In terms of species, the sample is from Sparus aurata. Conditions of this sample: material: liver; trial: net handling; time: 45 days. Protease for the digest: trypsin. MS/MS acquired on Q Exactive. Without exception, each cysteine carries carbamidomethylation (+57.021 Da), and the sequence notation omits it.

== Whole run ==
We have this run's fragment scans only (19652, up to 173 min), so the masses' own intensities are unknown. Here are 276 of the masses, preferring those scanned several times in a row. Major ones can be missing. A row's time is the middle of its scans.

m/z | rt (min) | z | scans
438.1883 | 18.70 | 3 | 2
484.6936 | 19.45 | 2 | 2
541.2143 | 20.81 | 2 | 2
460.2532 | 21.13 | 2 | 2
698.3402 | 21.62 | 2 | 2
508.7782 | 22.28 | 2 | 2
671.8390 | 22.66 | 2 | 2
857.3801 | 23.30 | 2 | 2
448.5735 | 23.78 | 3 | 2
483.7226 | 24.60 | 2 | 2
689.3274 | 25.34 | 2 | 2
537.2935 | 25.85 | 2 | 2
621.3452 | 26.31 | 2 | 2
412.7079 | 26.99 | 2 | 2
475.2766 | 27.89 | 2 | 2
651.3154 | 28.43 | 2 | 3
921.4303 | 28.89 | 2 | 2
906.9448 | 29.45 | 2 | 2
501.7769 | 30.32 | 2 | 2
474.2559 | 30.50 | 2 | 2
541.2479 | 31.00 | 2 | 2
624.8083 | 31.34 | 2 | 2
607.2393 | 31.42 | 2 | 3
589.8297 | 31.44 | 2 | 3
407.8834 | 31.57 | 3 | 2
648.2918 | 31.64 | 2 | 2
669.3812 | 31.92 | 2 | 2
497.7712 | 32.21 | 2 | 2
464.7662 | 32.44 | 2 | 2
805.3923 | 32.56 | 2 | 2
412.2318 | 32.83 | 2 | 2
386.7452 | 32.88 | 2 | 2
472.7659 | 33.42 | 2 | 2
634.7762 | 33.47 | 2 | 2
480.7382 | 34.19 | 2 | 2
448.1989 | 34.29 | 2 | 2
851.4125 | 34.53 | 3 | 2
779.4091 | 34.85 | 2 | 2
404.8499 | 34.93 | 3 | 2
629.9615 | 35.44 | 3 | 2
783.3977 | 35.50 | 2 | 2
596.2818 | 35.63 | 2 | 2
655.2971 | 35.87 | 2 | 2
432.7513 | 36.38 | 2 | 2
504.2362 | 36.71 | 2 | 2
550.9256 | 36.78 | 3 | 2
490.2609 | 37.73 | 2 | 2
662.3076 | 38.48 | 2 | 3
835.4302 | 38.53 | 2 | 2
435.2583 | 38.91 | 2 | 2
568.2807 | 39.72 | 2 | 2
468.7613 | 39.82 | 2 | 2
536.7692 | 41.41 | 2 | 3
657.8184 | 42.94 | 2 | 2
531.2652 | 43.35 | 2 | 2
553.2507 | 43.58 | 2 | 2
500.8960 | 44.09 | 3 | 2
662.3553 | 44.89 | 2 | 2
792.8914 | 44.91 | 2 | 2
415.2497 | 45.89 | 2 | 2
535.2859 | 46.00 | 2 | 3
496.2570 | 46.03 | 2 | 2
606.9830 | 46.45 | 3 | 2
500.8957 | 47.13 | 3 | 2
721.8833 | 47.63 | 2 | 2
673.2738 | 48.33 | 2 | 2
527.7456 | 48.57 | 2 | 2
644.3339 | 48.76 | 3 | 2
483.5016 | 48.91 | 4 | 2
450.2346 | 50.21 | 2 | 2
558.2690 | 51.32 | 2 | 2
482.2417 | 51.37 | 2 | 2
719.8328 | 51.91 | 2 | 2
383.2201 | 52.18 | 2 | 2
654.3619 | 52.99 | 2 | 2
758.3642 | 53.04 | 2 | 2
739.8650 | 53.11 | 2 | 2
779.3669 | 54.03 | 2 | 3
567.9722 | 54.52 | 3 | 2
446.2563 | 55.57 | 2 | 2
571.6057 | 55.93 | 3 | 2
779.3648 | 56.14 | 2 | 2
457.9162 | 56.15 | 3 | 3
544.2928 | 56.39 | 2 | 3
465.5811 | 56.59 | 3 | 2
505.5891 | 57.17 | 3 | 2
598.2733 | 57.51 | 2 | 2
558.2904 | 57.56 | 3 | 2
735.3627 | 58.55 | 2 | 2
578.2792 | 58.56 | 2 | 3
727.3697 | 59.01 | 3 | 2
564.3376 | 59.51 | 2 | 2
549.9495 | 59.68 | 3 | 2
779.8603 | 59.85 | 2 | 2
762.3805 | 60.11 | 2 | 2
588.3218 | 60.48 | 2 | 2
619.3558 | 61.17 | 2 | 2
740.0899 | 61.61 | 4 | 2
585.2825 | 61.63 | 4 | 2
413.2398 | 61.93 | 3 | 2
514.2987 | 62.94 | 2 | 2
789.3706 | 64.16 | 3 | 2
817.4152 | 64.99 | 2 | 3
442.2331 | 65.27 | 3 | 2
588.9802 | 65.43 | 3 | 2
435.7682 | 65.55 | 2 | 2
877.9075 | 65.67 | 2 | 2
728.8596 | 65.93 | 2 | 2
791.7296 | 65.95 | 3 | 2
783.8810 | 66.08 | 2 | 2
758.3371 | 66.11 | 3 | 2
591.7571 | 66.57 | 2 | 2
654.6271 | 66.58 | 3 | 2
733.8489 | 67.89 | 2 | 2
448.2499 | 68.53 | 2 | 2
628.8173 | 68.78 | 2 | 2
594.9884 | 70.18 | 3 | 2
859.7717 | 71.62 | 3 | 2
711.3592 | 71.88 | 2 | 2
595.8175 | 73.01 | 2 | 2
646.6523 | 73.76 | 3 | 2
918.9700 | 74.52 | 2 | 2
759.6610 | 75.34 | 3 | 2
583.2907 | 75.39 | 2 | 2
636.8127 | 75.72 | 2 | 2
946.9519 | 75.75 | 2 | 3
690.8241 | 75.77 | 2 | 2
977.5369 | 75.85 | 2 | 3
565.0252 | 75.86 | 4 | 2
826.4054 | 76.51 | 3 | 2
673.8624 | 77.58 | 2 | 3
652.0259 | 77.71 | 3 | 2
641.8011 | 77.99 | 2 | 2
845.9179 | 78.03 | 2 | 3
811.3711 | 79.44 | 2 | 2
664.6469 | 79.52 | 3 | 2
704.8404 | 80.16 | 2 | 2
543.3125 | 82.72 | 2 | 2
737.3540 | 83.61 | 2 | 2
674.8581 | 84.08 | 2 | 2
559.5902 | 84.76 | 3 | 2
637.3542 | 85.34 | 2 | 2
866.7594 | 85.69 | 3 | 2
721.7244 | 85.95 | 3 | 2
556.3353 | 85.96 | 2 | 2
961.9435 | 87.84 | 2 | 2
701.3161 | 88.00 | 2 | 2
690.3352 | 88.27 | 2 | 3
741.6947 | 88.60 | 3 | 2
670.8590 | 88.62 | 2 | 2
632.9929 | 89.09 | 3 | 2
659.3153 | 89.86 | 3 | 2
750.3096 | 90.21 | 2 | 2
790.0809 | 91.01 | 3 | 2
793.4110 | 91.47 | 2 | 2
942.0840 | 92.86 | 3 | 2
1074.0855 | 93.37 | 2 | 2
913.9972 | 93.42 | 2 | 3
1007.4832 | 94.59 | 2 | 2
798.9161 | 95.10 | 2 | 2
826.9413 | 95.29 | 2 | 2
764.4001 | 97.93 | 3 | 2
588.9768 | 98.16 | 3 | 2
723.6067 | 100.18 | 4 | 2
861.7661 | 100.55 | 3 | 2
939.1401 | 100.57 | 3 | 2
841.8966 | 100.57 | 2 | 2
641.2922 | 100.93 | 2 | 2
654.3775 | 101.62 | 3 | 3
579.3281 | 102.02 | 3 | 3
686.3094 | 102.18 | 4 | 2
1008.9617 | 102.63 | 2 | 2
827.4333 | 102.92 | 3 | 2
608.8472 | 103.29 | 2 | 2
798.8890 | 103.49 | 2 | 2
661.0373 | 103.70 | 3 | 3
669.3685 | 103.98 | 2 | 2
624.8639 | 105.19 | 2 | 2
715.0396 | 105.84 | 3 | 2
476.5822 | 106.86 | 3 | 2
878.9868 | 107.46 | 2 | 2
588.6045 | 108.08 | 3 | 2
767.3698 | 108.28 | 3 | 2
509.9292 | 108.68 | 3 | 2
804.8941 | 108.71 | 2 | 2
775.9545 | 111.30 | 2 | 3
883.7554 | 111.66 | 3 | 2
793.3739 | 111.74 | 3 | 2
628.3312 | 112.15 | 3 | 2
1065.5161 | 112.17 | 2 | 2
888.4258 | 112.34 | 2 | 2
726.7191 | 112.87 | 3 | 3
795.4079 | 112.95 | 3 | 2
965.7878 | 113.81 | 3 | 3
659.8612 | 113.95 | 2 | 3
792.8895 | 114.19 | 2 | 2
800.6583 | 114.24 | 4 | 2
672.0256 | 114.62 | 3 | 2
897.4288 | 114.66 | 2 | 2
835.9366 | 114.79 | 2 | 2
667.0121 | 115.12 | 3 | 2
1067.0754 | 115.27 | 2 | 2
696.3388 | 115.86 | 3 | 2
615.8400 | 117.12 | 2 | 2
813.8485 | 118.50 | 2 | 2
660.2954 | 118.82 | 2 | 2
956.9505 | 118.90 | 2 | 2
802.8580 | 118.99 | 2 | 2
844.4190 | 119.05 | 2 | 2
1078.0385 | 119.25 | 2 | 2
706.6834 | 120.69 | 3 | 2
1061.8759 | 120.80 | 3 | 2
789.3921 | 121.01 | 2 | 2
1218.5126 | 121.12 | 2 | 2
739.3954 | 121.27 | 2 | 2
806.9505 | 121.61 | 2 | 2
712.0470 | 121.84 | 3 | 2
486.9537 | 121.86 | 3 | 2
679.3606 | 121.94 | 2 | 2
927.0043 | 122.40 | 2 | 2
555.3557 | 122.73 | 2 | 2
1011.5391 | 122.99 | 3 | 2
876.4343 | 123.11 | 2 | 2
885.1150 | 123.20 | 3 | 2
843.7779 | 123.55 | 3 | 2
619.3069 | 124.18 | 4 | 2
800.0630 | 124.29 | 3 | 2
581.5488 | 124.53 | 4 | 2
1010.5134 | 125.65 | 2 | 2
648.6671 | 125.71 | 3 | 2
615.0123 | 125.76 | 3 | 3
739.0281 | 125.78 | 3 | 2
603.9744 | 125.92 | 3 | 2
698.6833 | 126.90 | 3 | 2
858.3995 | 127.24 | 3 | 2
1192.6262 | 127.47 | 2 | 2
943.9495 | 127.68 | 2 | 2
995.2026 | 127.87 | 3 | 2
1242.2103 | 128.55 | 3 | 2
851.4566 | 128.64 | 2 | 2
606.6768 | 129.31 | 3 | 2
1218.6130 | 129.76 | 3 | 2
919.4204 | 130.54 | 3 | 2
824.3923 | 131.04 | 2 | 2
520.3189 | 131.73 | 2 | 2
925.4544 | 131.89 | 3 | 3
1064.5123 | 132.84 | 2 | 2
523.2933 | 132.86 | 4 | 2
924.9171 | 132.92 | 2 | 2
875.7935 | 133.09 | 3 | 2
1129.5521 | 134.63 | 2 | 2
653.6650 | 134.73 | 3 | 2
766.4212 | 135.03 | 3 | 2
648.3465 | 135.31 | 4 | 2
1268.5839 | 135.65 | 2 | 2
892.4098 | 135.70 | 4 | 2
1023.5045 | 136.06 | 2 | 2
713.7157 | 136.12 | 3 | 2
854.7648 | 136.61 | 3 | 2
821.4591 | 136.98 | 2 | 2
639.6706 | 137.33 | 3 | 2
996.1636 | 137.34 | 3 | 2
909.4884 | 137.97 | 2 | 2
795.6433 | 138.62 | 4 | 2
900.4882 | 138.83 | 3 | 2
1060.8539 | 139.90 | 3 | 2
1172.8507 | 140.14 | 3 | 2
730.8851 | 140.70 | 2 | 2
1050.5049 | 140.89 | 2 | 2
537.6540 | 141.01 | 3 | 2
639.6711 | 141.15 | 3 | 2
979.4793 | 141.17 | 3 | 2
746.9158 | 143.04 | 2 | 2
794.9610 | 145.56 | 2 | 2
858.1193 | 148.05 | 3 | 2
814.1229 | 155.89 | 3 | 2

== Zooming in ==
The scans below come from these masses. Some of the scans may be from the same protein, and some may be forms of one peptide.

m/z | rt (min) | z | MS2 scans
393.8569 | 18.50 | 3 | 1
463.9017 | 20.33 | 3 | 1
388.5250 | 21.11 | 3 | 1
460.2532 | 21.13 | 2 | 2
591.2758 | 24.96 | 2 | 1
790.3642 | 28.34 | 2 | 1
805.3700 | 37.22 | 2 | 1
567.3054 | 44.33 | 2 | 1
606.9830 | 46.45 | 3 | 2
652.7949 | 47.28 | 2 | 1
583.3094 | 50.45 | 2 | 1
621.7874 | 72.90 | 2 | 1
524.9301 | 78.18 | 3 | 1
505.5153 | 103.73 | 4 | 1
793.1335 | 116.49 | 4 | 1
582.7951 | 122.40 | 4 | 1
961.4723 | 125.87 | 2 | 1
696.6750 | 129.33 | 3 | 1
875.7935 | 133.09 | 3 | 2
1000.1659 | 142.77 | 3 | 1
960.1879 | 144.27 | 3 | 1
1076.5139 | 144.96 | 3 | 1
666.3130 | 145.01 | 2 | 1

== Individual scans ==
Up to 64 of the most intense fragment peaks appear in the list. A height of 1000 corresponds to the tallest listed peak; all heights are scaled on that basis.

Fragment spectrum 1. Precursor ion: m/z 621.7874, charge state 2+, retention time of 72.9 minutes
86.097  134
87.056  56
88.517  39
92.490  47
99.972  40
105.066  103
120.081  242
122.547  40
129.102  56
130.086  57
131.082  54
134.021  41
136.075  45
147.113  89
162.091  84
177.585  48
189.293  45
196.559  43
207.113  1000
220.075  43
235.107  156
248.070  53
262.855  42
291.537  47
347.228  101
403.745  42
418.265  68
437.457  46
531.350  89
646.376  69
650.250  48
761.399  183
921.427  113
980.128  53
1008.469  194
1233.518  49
Peak annotations: 147.113: y_1 +K, 347.228: y_3 +SL, 418.265: y_4 +A, 531.350: y_5 +L, 646.376: y_6 +D, 761.399: y_7 +D, 921.427: y_8 +C, 1008.469: y_9 +S, 235.107: b_2 +SF, 129.102: y_1-H2O, 130.086: y_1-NH3, 207.113: a_2, 220.075: int(SC-CO), 248.070: int(SC), 86.097: Imm-L/I, 120.081: Imm-F
Putative IDs:
1) SFSCDDLASLK, 99%
Source protein: Proteasome activator complex subunit 1 (PSME1, A0A671VJV3)

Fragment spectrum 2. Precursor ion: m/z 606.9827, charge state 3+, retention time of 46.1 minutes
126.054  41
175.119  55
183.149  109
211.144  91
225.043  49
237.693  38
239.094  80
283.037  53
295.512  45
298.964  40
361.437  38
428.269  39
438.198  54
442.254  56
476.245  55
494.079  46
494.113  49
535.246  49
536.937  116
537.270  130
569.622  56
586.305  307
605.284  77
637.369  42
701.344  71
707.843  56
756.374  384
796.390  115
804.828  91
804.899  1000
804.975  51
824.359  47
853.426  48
Peak annotations: 175.119: y_1 +R, 476.245: y_4 +ETA, 605.284: y_5 +E, 586.305: y_10++, 707.843: y_12++ +NE, 756.374: y_13++ +P, 804.899: y_14++ +P, 536.937: y_14+++, 853.426: y_15++ +P, 211.144: b_2 +IP, 701.344: y_6-NH3, 796.390: y_14-NH3++, 183.149: a_2, 438.198: int(PPNE), 535.246: int(PPPNE), 537.270: y_14+++ M+1
Putative IDs:
1) IPPPNEPREAIEETAR, 99%
Source protein: Alpha-1,4 glucan phosphorylase (PYGL, A0A671WEA0)

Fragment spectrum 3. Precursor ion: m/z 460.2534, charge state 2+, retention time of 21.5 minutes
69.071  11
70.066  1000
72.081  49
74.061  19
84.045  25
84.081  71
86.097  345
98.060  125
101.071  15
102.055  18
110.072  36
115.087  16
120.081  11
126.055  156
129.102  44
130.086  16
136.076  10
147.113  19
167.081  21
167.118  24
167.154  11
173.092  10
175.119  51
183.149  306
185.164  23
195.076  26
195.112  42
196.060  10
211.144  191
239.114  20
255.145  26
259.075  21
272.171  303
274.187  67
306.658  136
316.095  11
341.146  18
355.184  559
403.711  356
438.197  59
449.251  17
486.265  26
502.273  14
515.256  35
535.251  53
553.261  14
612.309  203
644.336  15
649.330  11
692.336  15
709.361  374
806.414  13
Compared with scan 2, this peptide measures about 899.43 Da lighter. Shared peaks include scan 2's b_2 and y_1. Shifted by that mass, divided by the ion's charge: scan 2's y_13++ to 306.658 (y_5++ here), y_14++ to 355.184 (y_6++ here), y_15++ to 403.711 (y_7++ here).
Peak annotations: 175.119: y_1 +R, 272.171: y_2 +P, 515.256: y_4 +NE, 612.309: y_5 +P, 306.658: y_5++, 709.361: y_6 +P, 355.184: y_6++, 806.414: y_7 +P, 403.711: y_7++, 211.144: b_2 +IP, 255.145: y_2-NH3, 692.336: y_6-NH3, 183.149: a_2, 167.118: int(PP-CO), 195.112: int(PP), 341.146: int(PNE), 438.197: int(PPNE), 535.251: int(PPPNE), 70.066: Imm-P, 84.045: Imm-E-H2O, 86.097: Imm-L/I, 102.055: Imm-E
Putative IDs:
1) IPPPNEPR, 99%
Source protein: Alpha-1,4 glucan phosphorylase (PYGL, A0A671WEA0)

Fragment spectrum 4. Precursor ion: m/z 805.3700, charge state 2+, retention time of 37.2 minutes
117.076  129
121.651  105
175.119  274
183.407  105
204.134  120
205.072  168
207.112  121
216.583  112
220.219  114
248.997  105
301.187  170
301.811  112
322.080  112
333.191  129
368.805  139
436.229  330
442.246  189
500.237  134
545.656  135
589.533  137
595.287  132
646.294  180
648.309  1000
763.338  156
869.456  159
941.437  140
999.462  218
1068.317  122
Peak annotations: no assignments
Putative IDs: no confident match

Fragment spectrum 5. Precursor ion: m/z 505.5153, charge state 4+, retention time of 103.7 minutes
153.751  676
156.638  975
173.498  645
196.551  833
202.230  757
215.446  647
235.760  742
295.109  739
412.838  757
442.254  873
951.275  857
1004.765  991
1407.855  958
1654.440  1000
Peak annotations: 442.254: y_7++, 295.109: b_2 +MY
Putative IDs:
1) MYVFRNLDPEVIFTFK, 60%
2) other, 40%
Source protein: WD repeat-containing protein 35 (WDR35, A0A671TY55), if the peptide is right

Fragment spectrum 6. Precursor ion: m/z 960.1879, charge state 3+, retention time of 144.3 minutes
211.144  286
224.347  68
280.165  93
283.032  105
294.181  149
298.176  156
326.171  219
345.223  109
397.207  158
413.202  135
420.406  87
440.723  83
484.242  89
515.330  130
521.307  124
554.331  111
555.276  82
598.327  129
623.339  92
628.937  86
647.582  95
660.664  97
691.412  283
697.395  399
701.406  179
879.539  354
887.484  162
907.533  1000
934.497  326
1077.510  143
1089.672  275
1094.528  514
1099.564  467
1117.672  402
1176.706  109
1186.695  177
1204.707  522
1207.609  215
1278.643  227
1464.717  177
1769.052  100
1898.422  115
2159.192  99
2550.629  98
Peak annotations: 294.181: y_2 +FK, 521.307: y_4 +NL, 691.412: y_6 +GI, 934.497: y_9 +GAD, 1094.528: y_10 +C, 1207.609: y_11 +L, 1278.643: y_12 +A, 1464.717: y_14 +DA, 598.327: b_5, 697.395: b_6 +V, 907.533: b_8 +PL, 1117.672: b_10 +PI, 1204.707: b_11 +S, 1077.510: y_10-NH3, 1186.695: b_11-H2O, 879.539: a_8, 1089.672: a_10, 1176.706: a_11, 211.144: int(PL), 280.165: int(PIS-H2O), 298.176: int(PIS), 326.171: int(PID), 397.207: int(PIDA), 413.202: int(SPID), 623.339: int(PISPID)
Putative IDs:
1) VINRDVPLPISPIDAALCGADGINLFK, 99%
Source protein: Hemopexin (hpxb, A0A671UBA2)

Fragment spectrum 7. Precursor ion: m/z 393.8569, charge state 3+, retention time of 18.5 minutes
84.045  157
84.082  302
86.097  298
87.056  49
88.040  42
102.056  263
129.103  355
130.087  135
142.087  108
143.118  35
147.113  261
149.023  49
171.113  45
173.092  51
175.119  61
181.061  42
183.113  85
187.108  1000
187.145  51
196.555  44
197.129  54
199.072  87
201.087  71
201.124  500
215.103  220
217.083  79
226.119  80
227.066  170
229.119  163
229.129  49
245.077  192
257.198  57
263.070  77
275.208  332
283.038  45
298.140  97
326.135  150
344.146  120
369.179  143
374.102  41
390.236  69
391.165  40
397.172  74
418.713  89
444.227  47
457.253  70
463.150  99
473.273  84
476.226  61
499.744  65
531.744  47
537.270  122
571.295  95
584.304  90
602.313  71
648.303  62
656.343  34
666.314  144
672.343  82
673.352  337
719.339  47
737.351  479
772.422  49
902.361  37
Peak annotations: 147.113: y_1 +K, 275.208: y_2 +K, 390.236: y_3 +D, 537.270: y_4 +M[+15.9949], 666.314: y_5 +E, 737.351: y_6 +A, 369.179: y_6++, 418.713: y_7++ +V, 476.226: y_8++ +D, 229.119: b_2 +VE, 344.146: b_3 +D, 129.103: y_1-H2O, 130.087: y_1-NH3, 257.198: y_2-H2O, 187.108: y_3-NH3++, 473.273: y_4-CH4SO, 602.313: y_5-CH4SO, 648.303: y_5-H2O, 673.352: y_6-CH4SO, 719.339: y_6-H2O, 772.422: y_7-CH4SO, 444.227: y_8-CH4SO++, 531.744: y_9-H2O++, 326.135: b_3-H2O, 201.124: a_2, 143.118: int(VA-CO), 171.113: int(VA), 173.092: int(AE-CO), 201.087: int(AE), 215.103: int(DV), 217.083: int(ED-CO), 227.066: int(ED-H2O), 245.077: int(ED), 263.070: int(M[+15.9949]D), 391.165: int(M[+15.9949]DK), 463.150: int(AEM[+15.9949]D), 84.045: Imm-E-H2O, 84.082: Imm-K-NH3, 88.040: Imm-D, 102.056: Imm-E
Putative IDs:
1) VEDVAEM[+15.9949]DKK, 99%
Source protein: Alpha-1,4 glucan phosphorylase (PYGL, A0A671WEA0)

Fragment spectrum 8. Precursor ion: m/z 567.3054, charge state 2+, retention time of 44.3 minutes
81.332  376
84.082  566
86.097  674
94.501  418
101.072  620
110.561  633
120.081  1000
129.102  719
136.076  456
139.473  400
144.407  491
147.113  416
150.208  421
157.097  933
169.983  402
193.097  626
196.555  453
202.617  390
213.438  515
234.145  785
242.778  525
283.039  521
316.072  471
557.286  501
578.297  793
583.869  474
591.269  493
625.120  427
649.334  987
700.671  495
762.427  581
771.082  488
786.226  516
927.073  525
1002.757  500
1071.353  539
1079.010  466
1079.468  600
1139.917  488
Peak annotations: 147.113: y_1 +K, 234.145: y_2 +S, 578.297: y_5 +CAL, 649.334: y_6 +A, 157.097: b_2 +VG, 129.102: a_2, 84.082: Imm-K-NH3, 86.097: Imm-L/I, 101.072: Imm-Q
Putative IDs:
1) VGSQIACALSK, 99%
Source protein: Zgc:136858 (zgc:136858, A0A671VCB2)

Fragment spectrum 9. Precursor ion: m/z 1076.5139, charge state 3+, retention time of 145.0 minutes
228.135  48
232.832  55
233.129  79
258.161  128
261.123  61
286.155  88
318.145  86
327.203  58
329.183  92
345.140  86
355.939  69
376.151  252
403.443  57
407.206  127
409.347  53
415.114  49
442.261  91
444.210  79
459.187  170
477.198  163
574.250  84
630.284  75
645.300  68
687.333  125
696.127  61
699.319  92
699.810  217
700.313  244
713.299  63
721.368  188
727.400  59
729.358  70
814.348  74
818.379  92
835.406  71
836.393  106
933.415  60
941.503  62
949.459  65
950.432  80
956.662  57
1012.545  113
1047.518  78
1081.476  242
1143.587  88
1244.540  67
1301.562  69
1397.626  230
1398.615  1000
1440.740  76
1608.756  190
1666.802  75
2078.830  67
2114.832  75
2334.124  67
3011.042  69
Peak annotations: 407.206: y_3 +TMR, 721.368: y_6 +TVN, 836.393: y_7 +N[+0.9840], 950.432: y_8 +N, 1081.476: y_9 +M, 1244.540: y_10 +Y, 1301.562: y_11 +G, 1398.615: y_12 +P, 699.810: y_12++, 1608.756: y_14 +PI, 286.155: b_2 +WV, 630.284: b_5 +DTQ, 729.358: b_6 +V, 941.503: b_8 +VL, 1012.545: b_9 +A, 1143.587: b_10 +M, 818.379: y_7-H2O, 933.415: y_8-NH3, 258.161: a_2, 228.135: int(QV), 233.129: int(PY-CO), 261.123: int(PY), 318.145: int(PGY), 327.203: int(QVV), 329.183: int(TQV), 345.140: int(DTQ), 376.151: int(PYD), 444.210: int(VDTQ), 477.198: int(PYDT), 574.250: int(PYDTP), 687.333: int(PYDTPI), 700.313: y_12++ M+1
Putative IDs:
1) WVDTQVVLAMPYDTPIPGYMNN[+0.9840]TVNTMR, 65%
2) WVDTQVVLAMPYDTPIPGYMN[+0.9840]NTVNTMR, 30%
Source protein: Alpha-1,4 glucan phosphorylase (PYGL, A0A671WEA0)

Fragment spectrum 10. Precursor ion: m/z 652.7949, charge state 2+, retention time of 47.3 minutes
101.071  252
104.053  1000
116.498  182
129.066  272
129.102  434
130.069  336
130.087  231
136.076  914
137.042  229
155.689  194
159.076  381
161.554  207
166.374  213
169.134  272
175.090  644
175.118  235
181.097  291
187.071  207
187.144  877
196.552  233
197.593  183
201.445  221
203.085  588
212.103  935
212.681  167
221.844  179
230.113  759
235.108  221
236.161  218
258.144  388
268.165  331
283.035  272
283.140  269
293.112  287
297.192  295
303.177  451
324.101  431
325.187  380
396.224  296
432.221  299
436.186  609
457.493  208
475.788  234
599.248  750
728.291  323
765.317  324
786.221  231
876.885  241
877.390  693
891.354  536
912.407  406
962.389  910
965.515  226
Peak annotations: 436.186: y_3 +CEK, 599.248: y_4 +Y, 728.291: y_5 +E, 891.354: y_6 +Y, 962.389: y_7 +A, 129.066: b_2 +GA, 230.113: b_3 +T, 129.102: y_1-H2O, 130.087: y_1-NH3, 258.144: y_2-H2O, 212.103: b_3-H2O, 325.187: b_4-H2O, 396.224: b_5-H2O, 101.071: a_2, 136.076: Imm-Y
Putative IDs:
1) GATLAYEYCEK, 99%
Source protein: L-2-hydroxyglutarate dehydrogenase, mitochondrial (L2HGDH, A0A671X3U8)

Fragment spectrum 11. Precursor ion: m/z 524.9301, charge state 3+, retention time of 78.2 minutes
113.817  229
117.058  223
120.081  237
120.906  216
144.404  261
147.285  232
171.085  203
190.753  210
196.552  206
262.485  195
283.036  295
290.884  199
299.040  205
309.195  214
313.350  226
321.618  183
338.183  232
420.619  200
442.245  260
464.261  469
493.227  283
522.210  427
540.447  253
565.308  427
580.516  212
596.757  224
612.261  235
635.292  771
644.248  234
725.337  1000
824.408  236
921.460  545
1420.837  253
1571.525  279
Peak annotations: 464.261: y_4, 565.308: y_5 +T, 725.337: y_6 +C, 824.408: y_7 +V, 921.460: y_8 +P, 522.210: b_4-NH3, 635.292: b_5-NH3, 338.183: int(SHL), 120.081: Imm-F
Putative IDs:
1) QWSHLPVCTAAFR, 90%
Source protein: Hemopexin (hpxb, A0A671UBA2)

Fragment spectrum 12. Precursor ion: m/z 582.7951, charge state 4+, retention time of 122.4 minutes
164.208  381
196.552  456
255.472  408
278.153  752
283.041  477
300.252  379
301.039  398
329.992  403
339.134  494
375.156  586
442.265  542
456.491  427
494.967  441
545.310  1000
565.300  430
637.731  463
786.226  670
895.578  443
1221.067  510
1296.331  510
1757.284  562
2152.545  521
Peak annotations: 278.153: y_2 +MK, 545.310: y_5 +PGL, 339.134: b_6++
Putative IDs:
1) HSGEHEAMLQSVHNILPGLMK, 60%
2) other, 40%
Source protein: Histamine N-methyltransferase (hnmt, A0A671XNE4), if the peptide is right

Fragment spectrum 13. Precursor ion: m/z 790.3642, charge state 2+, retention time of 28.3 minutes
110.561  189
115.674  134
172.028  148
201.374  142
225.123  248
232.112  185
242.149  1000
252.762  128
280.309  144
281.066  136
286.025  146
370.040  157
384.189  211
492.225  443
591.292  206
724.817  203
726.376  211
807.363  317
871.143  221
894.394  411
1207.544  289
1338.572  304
Peak annotations: 492.225: y_4, 591.292: y_5 +V, 807.363: y_7 +DT, 894.394: y_8 +S, 1207.544: y_11 +GQQ, 1338.572: y_12 +M, 242.149: b_2 +IQ, 724.817: y_13-H2O++, 225.123: b_2-NH3
Putative IDs:
1) IQMGQQSDTVCQGK, 90%
Source protein: Apple domain-containing protein (LOC115578350, A0A671U0U1)

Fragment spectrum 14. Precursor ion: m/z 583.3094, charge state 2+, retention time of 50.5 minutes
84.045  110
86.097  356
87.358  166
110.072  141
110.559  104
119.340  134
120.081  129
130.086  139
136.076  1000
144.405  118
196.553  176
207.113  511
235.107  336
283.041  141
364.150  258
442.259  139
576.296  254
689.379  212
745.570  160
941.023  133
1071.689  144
Peak annotations: 576.296: y_5, 689.379: y_6 +L, 235.107: b_2 +YA, 364.150: b_3 +E, 130.086: y_1-NH3, 207.113: a_2, 84.045: Imm-E-H2O, 86.097: Imm-L/I, 136.076: Imm-Y
Putative IDs:
1) YAEILEQTAK, 90%
Source protein: Arylsulfatase D (ARSD, A0A671Z4E4)

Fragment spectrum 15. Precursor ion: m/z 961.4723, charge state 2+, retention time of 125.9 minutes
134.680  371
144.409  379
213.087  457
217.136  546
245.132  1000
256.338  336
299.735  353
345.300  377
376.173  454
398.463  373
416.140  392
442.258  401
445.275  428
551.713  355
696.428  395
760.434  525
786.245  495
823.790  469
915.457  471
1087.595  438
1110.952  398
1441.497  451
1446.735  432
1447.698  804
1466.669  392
Peak annotations: 445.275: y_4, 760.434: y_7 +LMA, 1087.595: y_10 +QAQ, 1447.698: y_13 +ACE, 245.132: b_2 +IM, 376.173: b_3 +M, 217.136: a_2
Putative IDs:
1) IMMVACEQAQLMANLAK, 90%
Source protein: Catechol-O-methyltransferase domain containing 1 (COMTD1, A0A671WL19)

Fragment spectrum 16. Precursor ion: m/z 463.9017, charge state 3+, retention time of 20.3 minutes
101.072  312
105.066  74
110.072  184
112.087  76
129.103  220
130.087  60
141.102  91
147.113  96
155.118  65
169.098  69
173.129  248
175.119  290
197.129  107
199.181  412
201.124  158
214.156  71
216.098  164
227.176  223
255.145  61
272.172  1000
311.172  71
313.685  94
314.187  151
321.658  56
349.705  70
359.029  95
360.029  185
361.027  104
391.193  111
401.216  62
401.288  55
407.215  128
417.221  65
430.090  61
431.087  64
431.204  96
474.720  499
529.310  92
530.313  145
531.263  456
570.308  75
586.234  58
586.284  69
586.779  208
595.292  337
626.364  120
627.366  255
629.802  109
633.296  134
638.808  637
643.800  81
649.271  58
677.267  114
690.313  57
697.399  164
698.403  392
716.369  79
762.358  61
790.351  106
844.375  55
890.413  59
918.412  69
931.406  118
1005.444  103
Peak annotations: 175.119: y_1 +R, 272.172: y_2 +P, 401.216: y_3 +E, 431.204: y_7++, 474.720: y_8++ +S, 531.263: y_9++ +I, 595.292: y_10++ +Q, 638.808: y_11++ +S, 201.124: b_2 +LS, 255.145: y_2-NH3, 844.375: y_7-NH3, 931.406: y_8-NH3, 586.284: y_10-H2O++, 586.779: y_10-NH3++, 629.802: y_11-H2O++, 311.172: b_3-H2O, 173.129: a_2, 216.098: int(SQ), 101.072: Imm-Q, 112.087: Imm-R-NH3
Putative IDs:
1) LSQISGCSREPR, 99%
Source protein: L-2-hydroxyglutarate dehydrogenase, mitochondrial (L2HGDH, A0A671X3U8)

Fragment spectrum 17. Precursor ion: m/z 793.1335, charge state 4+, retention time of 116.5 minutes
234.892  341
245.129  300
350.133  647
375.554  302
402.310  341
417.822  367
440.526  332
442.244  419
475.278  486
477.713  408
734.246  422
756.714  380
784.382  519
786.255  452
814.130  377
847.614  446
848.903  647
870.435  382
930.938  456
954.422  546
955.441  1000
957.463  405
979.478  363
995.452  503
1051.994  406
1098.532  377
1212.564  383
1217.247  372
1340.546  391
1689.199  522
Peak annotations: 954.422: y_8, 477.713: y_8++, 848.903: y_15++, 955.441: b_9, 957.463: b_17-NH3++, 350.133: int(EYG), 442.244: int(RDVA)
Putative IDs:
1) LGNPSKNDEIIEYGPFRDVAPFSEDTMK, 60%
2) other, 40%
Source protein: Dolichyl-diphosphooligosaccharide--protein glycosyltransferase subunit 1 (RPN1, A0A671VF76), if the peptide is right

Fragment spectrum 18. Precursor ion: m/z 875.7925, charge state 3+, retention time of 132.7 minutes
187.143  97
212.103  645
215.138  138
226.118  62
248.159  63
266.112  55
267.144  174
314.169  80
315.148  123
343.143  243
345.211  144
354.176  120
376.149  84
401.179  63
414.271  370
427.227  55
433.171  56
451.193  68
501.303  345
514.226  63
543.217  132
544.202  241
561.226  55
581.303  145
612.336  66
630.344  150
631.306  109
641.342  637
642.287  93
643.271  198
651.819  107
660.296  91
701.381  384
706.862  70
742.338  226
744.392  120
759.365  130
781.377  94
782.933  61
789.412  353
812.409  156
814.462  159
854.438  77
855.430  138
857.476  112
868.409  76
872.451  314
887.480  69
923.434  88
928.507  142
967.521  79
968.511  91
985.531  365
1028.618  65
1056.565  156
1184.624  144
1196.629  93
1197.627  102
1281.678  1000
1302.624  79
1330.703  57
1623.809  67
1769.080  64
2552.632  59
Peak annotations: 414.271: y_4, 501.303: y_5 +S, 630.344: y_6 +E, 701.381: y_7 +A, 814.462: y_8 +L, 928.507: y_9 +N, 1056.565: y_10 +Q, 1184.624: y_12 +GA, 1281.678: y_13 +P, 641.342: y_13++, 706.862: y_14++ +M, 561.226: b_5, 660.296: b_6 +V, 759.365: b_7 +V, 872.451: b_8 +L, 985.531: b_9 +L, 612.336: y_6-H2O, 266.112: b_3-NH3, 543.217: b_5-H2O, 544.202: b_5-NH3, 642.287: b_6-H2O, 643.271: b_6-NH3, 742.338: b_7-NH3, 854.438: b_8-H2O, 855.430: b_8-NH3, 967.521: b_9-H2O, 968.511: b_9-NH3, 226.118: int(PGA), 314.169: int(DVV), 343.143: int(GGMP), 354.176: int(PGAQ), 376.149: int(PYD), 427.227: int(AQNL), 433.171: int(GPYD), 581.303: int(PGAQNL)
Putative IDs:
1) QGPYDVVLLP[+15.9949]GGMPGAQNLAESPAVK via the M+1 peak, 65%
2) QGPYDVVLLPGGM[+15.9949]PGAQNLAESPAVK via the M+1 peak, 25%
Source protein: protein deglycase (PARK7, A0A671VZE2)

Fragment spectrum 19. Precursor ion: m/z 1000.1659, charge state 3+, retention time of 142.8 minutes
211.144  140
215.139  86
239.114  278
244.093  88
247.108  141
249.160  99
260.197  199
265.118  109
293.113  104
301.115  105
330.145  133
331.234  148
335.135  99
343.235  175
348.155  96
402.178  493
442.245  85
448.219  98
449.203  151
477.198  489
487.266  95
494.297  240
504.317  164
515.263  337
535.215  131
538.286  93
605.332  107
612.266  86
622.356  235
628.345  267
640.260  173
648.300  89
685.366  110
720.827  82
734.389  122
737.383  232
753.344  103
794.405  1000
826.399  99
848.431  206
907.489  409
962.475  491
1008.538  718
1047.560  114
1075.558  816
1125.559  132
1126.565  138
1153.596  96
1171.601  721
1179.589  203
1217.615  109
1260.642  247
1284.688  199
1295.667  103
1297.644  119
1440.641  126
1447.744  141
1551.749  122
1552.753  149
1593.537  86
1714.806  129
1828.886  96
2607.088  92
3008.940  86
Peak annotations: 260.197: y_2 +LK, 331.234: y_3 +A, 494.297: y_4 +Y, 622.356: y_5 +Q, 737.383: y_6 +D, 794.405: y_7 +G, 907.489: y_8 +L, 1008.538: y_9 +T, 1171.601: y_10 +Y, 1284.688: y_11 +L, 1447.744: y_12 +Y, 239.114: b_2 +TH, 402.178: b_3 +Y, 515.263: b_4 +I, 628.345: b_5 +I, 685.366: b_6 +G, 848.431: b_7 +Y, 962.475: b_8 +N, 1075.558: b_9 +L, 538.286: b_9++, 1551.749: b_13, 1714.806: b_14 +Y, 605.332: y_5-NH3, 1153.596: y_10-H2O, 487.266: a_4, 1047.560: a_9, 211.144: int(LP), 215.139: int(TL), 244.093: int(DQ), 247.108: int(YT-H2O), 265.118: int(YT), 293.113: int(YE), 301.115: int(GDQ), 330.145: int(PSY-H2O), 335.135: int(GYN), 348.155: int(PSY), 448.219: int(IGYN), 477.198: int(PSYE), 640.260: int(PSYEY), 753.344: int(PSYEYL), 1552.753: b_13 M+1
Putative IDs:
1) THYIIGYNLPSYEYLYTLGDQYALK, 99%
Source protein: Dolichyl-diphosphooligosaccharide--protein glycosyltransferase subunit 1 (RPN1, A0A671VF76)

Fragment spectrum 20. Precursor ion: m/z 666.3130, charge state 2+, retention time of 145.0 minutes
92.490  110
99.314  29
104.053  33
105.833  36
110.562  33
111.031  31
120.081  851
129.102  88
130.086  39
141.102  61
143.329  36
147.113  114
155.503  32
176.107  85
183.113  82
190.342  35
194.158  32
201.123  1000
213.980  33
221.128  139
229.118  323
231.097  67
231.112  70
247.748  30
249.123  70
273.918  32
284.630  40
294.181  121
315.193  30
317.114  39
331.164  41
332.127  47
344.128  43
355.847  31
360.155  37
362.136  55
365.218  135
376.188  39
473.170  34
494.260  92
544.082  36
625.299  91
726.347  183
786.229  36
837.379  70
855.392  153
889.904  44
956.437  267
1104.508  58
Peak annotations: 147.113: y_1 +K, 294.181: y_2 +F, 365.218: y_3 +A, 494.260: y_4 +E, 625.299: y_5 +M, 726.347: y_6 +T, 855.392: y_7 +E, 956.437: y_8 +T, 229.118: b_2 +DL, 376.188: b_3 +F, 129.102: y_1-H2O, 130.086: y_1-NH3, 837.379: y_7-H2O, 201.123: a_2, 221.128: int(FT-CO), 231.097: int(TE), 231.112: int(FT-H2O), 249.123: int(FT), 332.127: int(MEA), 344.128: int(ETM-H2O), 362.136: int(ETM), 104.053: Imm-M, 120.081: Imm-F
Putative IDs:
1) DLFTETMEAFK, 99%
Source protein: Myosin-9 (MYH9, A0A671YF98)

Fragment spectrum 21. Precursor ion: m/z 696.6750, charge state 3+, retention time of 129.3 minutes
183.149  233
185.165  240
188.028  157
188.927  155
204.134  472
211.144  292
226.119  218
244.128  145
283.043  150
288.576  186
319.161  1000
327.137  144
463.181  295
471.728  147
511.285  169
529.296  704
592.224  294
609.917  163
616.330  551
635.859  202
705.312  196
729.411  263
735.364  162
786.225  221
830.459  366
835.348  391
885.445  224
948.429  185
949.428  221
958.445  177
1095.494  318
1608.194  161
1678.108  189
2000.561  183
Peak annotations: 204.134: y_2 +GK, 319.161: y_3 +N[+0.9840], 529.296: y_5 +PI, 616.330: y_6 +S, 729.411: y_7 +L, 830.459: y_8 +T, 244.128: b_2 +DK, 835.348: b_7, 948.429: b_8 +I, 1095.494: b_9 +F, 885.445: b_15++, 226.119: b_2-H2O, 183.149: int(PI-CO), 211.144: int(PI), 463.181: int(PSYD), 592.224: int(PSYDE), 705.312: int(PSYDEI), 949.428: b_8 M+1
Putative IDs:
1) DKPSYDEIFYTLSPIN[+0.9840]GK, 99%
Source protein: EH domain-containing protein 1 (EHD1, A0A671WGY5)

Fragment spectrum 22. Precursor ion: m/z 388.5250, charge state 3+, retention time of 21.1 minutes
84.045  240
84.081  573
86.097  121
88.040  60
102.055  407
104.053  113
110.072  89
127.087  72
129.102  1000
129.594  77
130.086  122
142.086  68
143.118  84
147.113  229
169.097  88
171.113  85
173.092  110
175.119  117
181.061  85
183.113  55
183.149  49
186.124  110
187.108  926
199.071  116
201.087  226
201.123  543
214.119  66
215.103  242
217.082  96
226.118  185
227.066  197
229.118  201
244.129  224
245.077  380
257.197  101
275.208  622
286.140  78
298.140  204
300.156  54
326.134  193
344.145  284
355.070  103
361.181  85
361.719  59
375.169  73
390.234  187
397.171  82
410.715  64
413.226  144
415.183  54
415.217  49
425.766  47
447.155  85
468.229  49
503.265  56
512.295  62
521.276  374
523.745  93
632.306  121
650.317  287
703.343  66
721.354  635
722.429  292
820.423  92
Relative to scan 7, the neutral mass is about 16.00 Da lighter. Shared peaks include that scan's b_2, b_3, y_1, y_2 and y_3. Moved by the same mass, divided by the ion's charge: that scan's y_4 to 521.276, y_5 to 650.317, y_6 to 721.354, y_6++ to 361.181, y_7++ to 410.715.
Peak annotations: 147.113: y_1 +K, 275.208: y_2 +K, 390.234: y_3 +D, 521.276: y_4 +M, 650.317: y_5 +E, 721.354: y_6 +A, 361.181: y_6++, 820.423: y_7 +V, 410.715: y_7++, 468.229: y_8++ +D, 229.118: b_2 +VE, 344.145: b_3 +D, 129.102: y_1-H2O, 130.086: y_1-NH3, 257.197: y_2-H2O, 129.594: y_2-NH3++, 187.108: y_3-NH3++, 503.265: y_4-H2O, 632.306: y_5-H2O, 703.343: y_6-H2O, 523.745: y_9-H2O++, 326.134: b_3-H2O, 201.123: a_2, 143.118: int(VA-CO), 171.113: int(VA), 173.092: int(AE-CO), 201.087: int(AE), 215.103: int(DV), 217.082: int(ED-CO), 227.066: int(ED-H2O), 244.129: int(DK), 245.077: int(ED), 286.140: int(DVA), 300.156: int(VAE), 375.169: int(MDK), 415.183: int(EDVA), 447.155: int(AEMD), 84.045: Imm-E-H2O, 84.081: Imm-K-NH3, 88.040: Imm-D, 102.055: Imm-E, 104.053: Imm-M
Putative IDs:
1) VEDVAEMDKK, 99%
Source protein: Alpha-1,4 glucan phosphorylase (PYGL, A0A671WEA0)

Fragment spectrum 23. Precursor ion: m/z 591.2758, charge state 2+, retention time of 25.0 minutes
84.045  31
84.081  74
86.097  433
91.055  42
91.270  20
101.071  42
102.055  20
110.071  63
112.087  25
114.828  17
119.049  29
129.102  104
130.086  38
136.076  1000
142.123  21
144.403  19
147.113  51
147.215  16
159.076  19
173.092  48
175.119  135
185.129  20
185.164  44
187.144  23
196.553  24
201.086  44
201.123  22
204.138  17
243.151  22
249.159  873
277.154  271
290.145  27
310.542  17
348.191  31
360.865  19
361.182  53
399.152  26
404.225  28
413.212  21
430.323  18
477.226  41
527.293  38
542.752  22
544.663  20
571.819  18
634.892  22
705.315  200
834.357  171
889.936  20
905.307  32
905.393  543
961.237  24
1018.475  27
Peak annotations: 175.119: y_1 +R, 290.145: y_2 +D, 361.182: y_3 +A, 705.315: y_6 +DTQ, 834.357: y_7 +E, 905.393: y_8 +A, 1018.475: y_9 +L, 277.154: b_2 +YL, 348.191: b_3 +A, 249.159: a_2, 173.092: int(AE-CO), 185.129: int(LA), 201.086: int(AE), 84.045: Imm-E-H2O, 86.097: Imm-L/I, 101.071: Imm-Q, 102.055: Imm-E, 112.087: Imm-R-NH3, 136.076: Imm-Y
Putative IDs:
1) YLAEDTQADR, 99%
Source protein: Arylsulfatase D (ARSD, A0A671Z4E4)

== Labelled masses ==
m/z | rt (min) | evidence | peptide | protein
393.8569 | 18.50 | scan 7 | VEDVAEM[+15.9949]DKK | PYGL
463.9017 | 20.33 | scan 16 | LSQISGCSREPR | L2HGDH
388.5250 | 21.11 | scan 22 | VEDVAEMDKK | PYGL
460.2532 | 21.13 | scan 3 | IPPPNEPR | PYGL
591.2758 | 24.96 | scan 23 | YLAEDTQADR | ARSD
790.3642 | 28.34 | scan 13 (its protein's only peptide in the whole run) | IQMGQQSDTVCQGK | Apple domain-containing protein (A0A671U0U1) (rests on one peptide)
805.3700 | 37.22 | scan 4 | unassigned | -
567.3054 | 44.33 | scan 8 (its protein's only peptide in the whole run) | VGSQIACALSK | Zgc:136858 (A0A671VCB2) (rests on one peptide)
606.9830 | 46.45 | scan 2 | IPPPNEPREAIEETAR | PYGL
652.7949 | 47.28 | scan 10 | GATLAYEYCEK | L2HGDH
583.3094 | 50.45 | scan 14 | YAEILEQTAK | ARSD
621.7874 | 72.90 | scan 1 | SFSCDDLASLK | PSME1
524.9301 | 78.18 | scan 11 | QWSHLPVCTAAFR | hpxb
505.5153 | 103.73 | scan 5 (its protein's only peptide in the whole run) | MYVFRNLDPEVIFTFK (uncertain) | WDR35, if the peptide is right (rests on one peptide)
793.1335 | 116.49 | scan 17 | LGNPSKNDEIIEYGPFRDVAPFSEDTMK (uncertain) | RPN1, if the peptide is right
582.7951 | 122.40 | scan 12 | HSGEHEAMLQSVHNILPGLMK (uncertain) | hnmt, if the peptide is right
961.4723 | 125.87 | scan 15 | IMMVACEQAQLMANLAK | COMTD1
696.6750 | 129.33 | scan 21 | DKPSYDEIFYTLSPIN[+0.9840]GK | EHD1
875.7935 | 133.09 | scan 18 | QGPYDVVLLP[+15.9949]GGMPGAQNLAESPAVK via the M+1 peak (site uncertain) | PARK7
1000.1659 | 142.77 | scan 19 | THYIIGYNLPSYEYLYTLGDQYALK | RPN1
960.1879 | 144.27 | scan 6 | VINRDVPLPISPIDAALCGADGINLFK | hpxb
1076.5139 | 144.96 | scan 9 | WVDTQVVLAMPYDTPIPGYMNN[+0.9840]TVNTMR (site uncertain) | PYGL
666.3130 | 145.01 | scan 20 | DLFTETMEAFK | MYH9

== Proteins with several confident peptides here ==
- Scans 2, 3, 7, 9 and 22: 4 peptides of Alpha-1,4 glucan phosphorylase (PYGL, A0A671WEA0). These scans cover residues 216-243, 714-723 and 833-848 of its 853 residues.
- Scans 6 and 11: 2 peptides of Hemopexin (hpxb, A0A671UBA2). These scans cover residues 182-194 and 375-401 of its 435 residues.
- Scans 10 and 16: 2 peptides of L-2-hydroxyglutarate dehydrogenase, mitochondrial (L2HGDH, A0A671X3U8). These scans cover residues 125-135 and 275-286 of its 472 residues.
- Scans 14 and 23: 2 peptides of Arylsulfatase D (ARSD, A0A671Z4E4). These scans cover residues 413-422 and 526-535 of its 594 residues.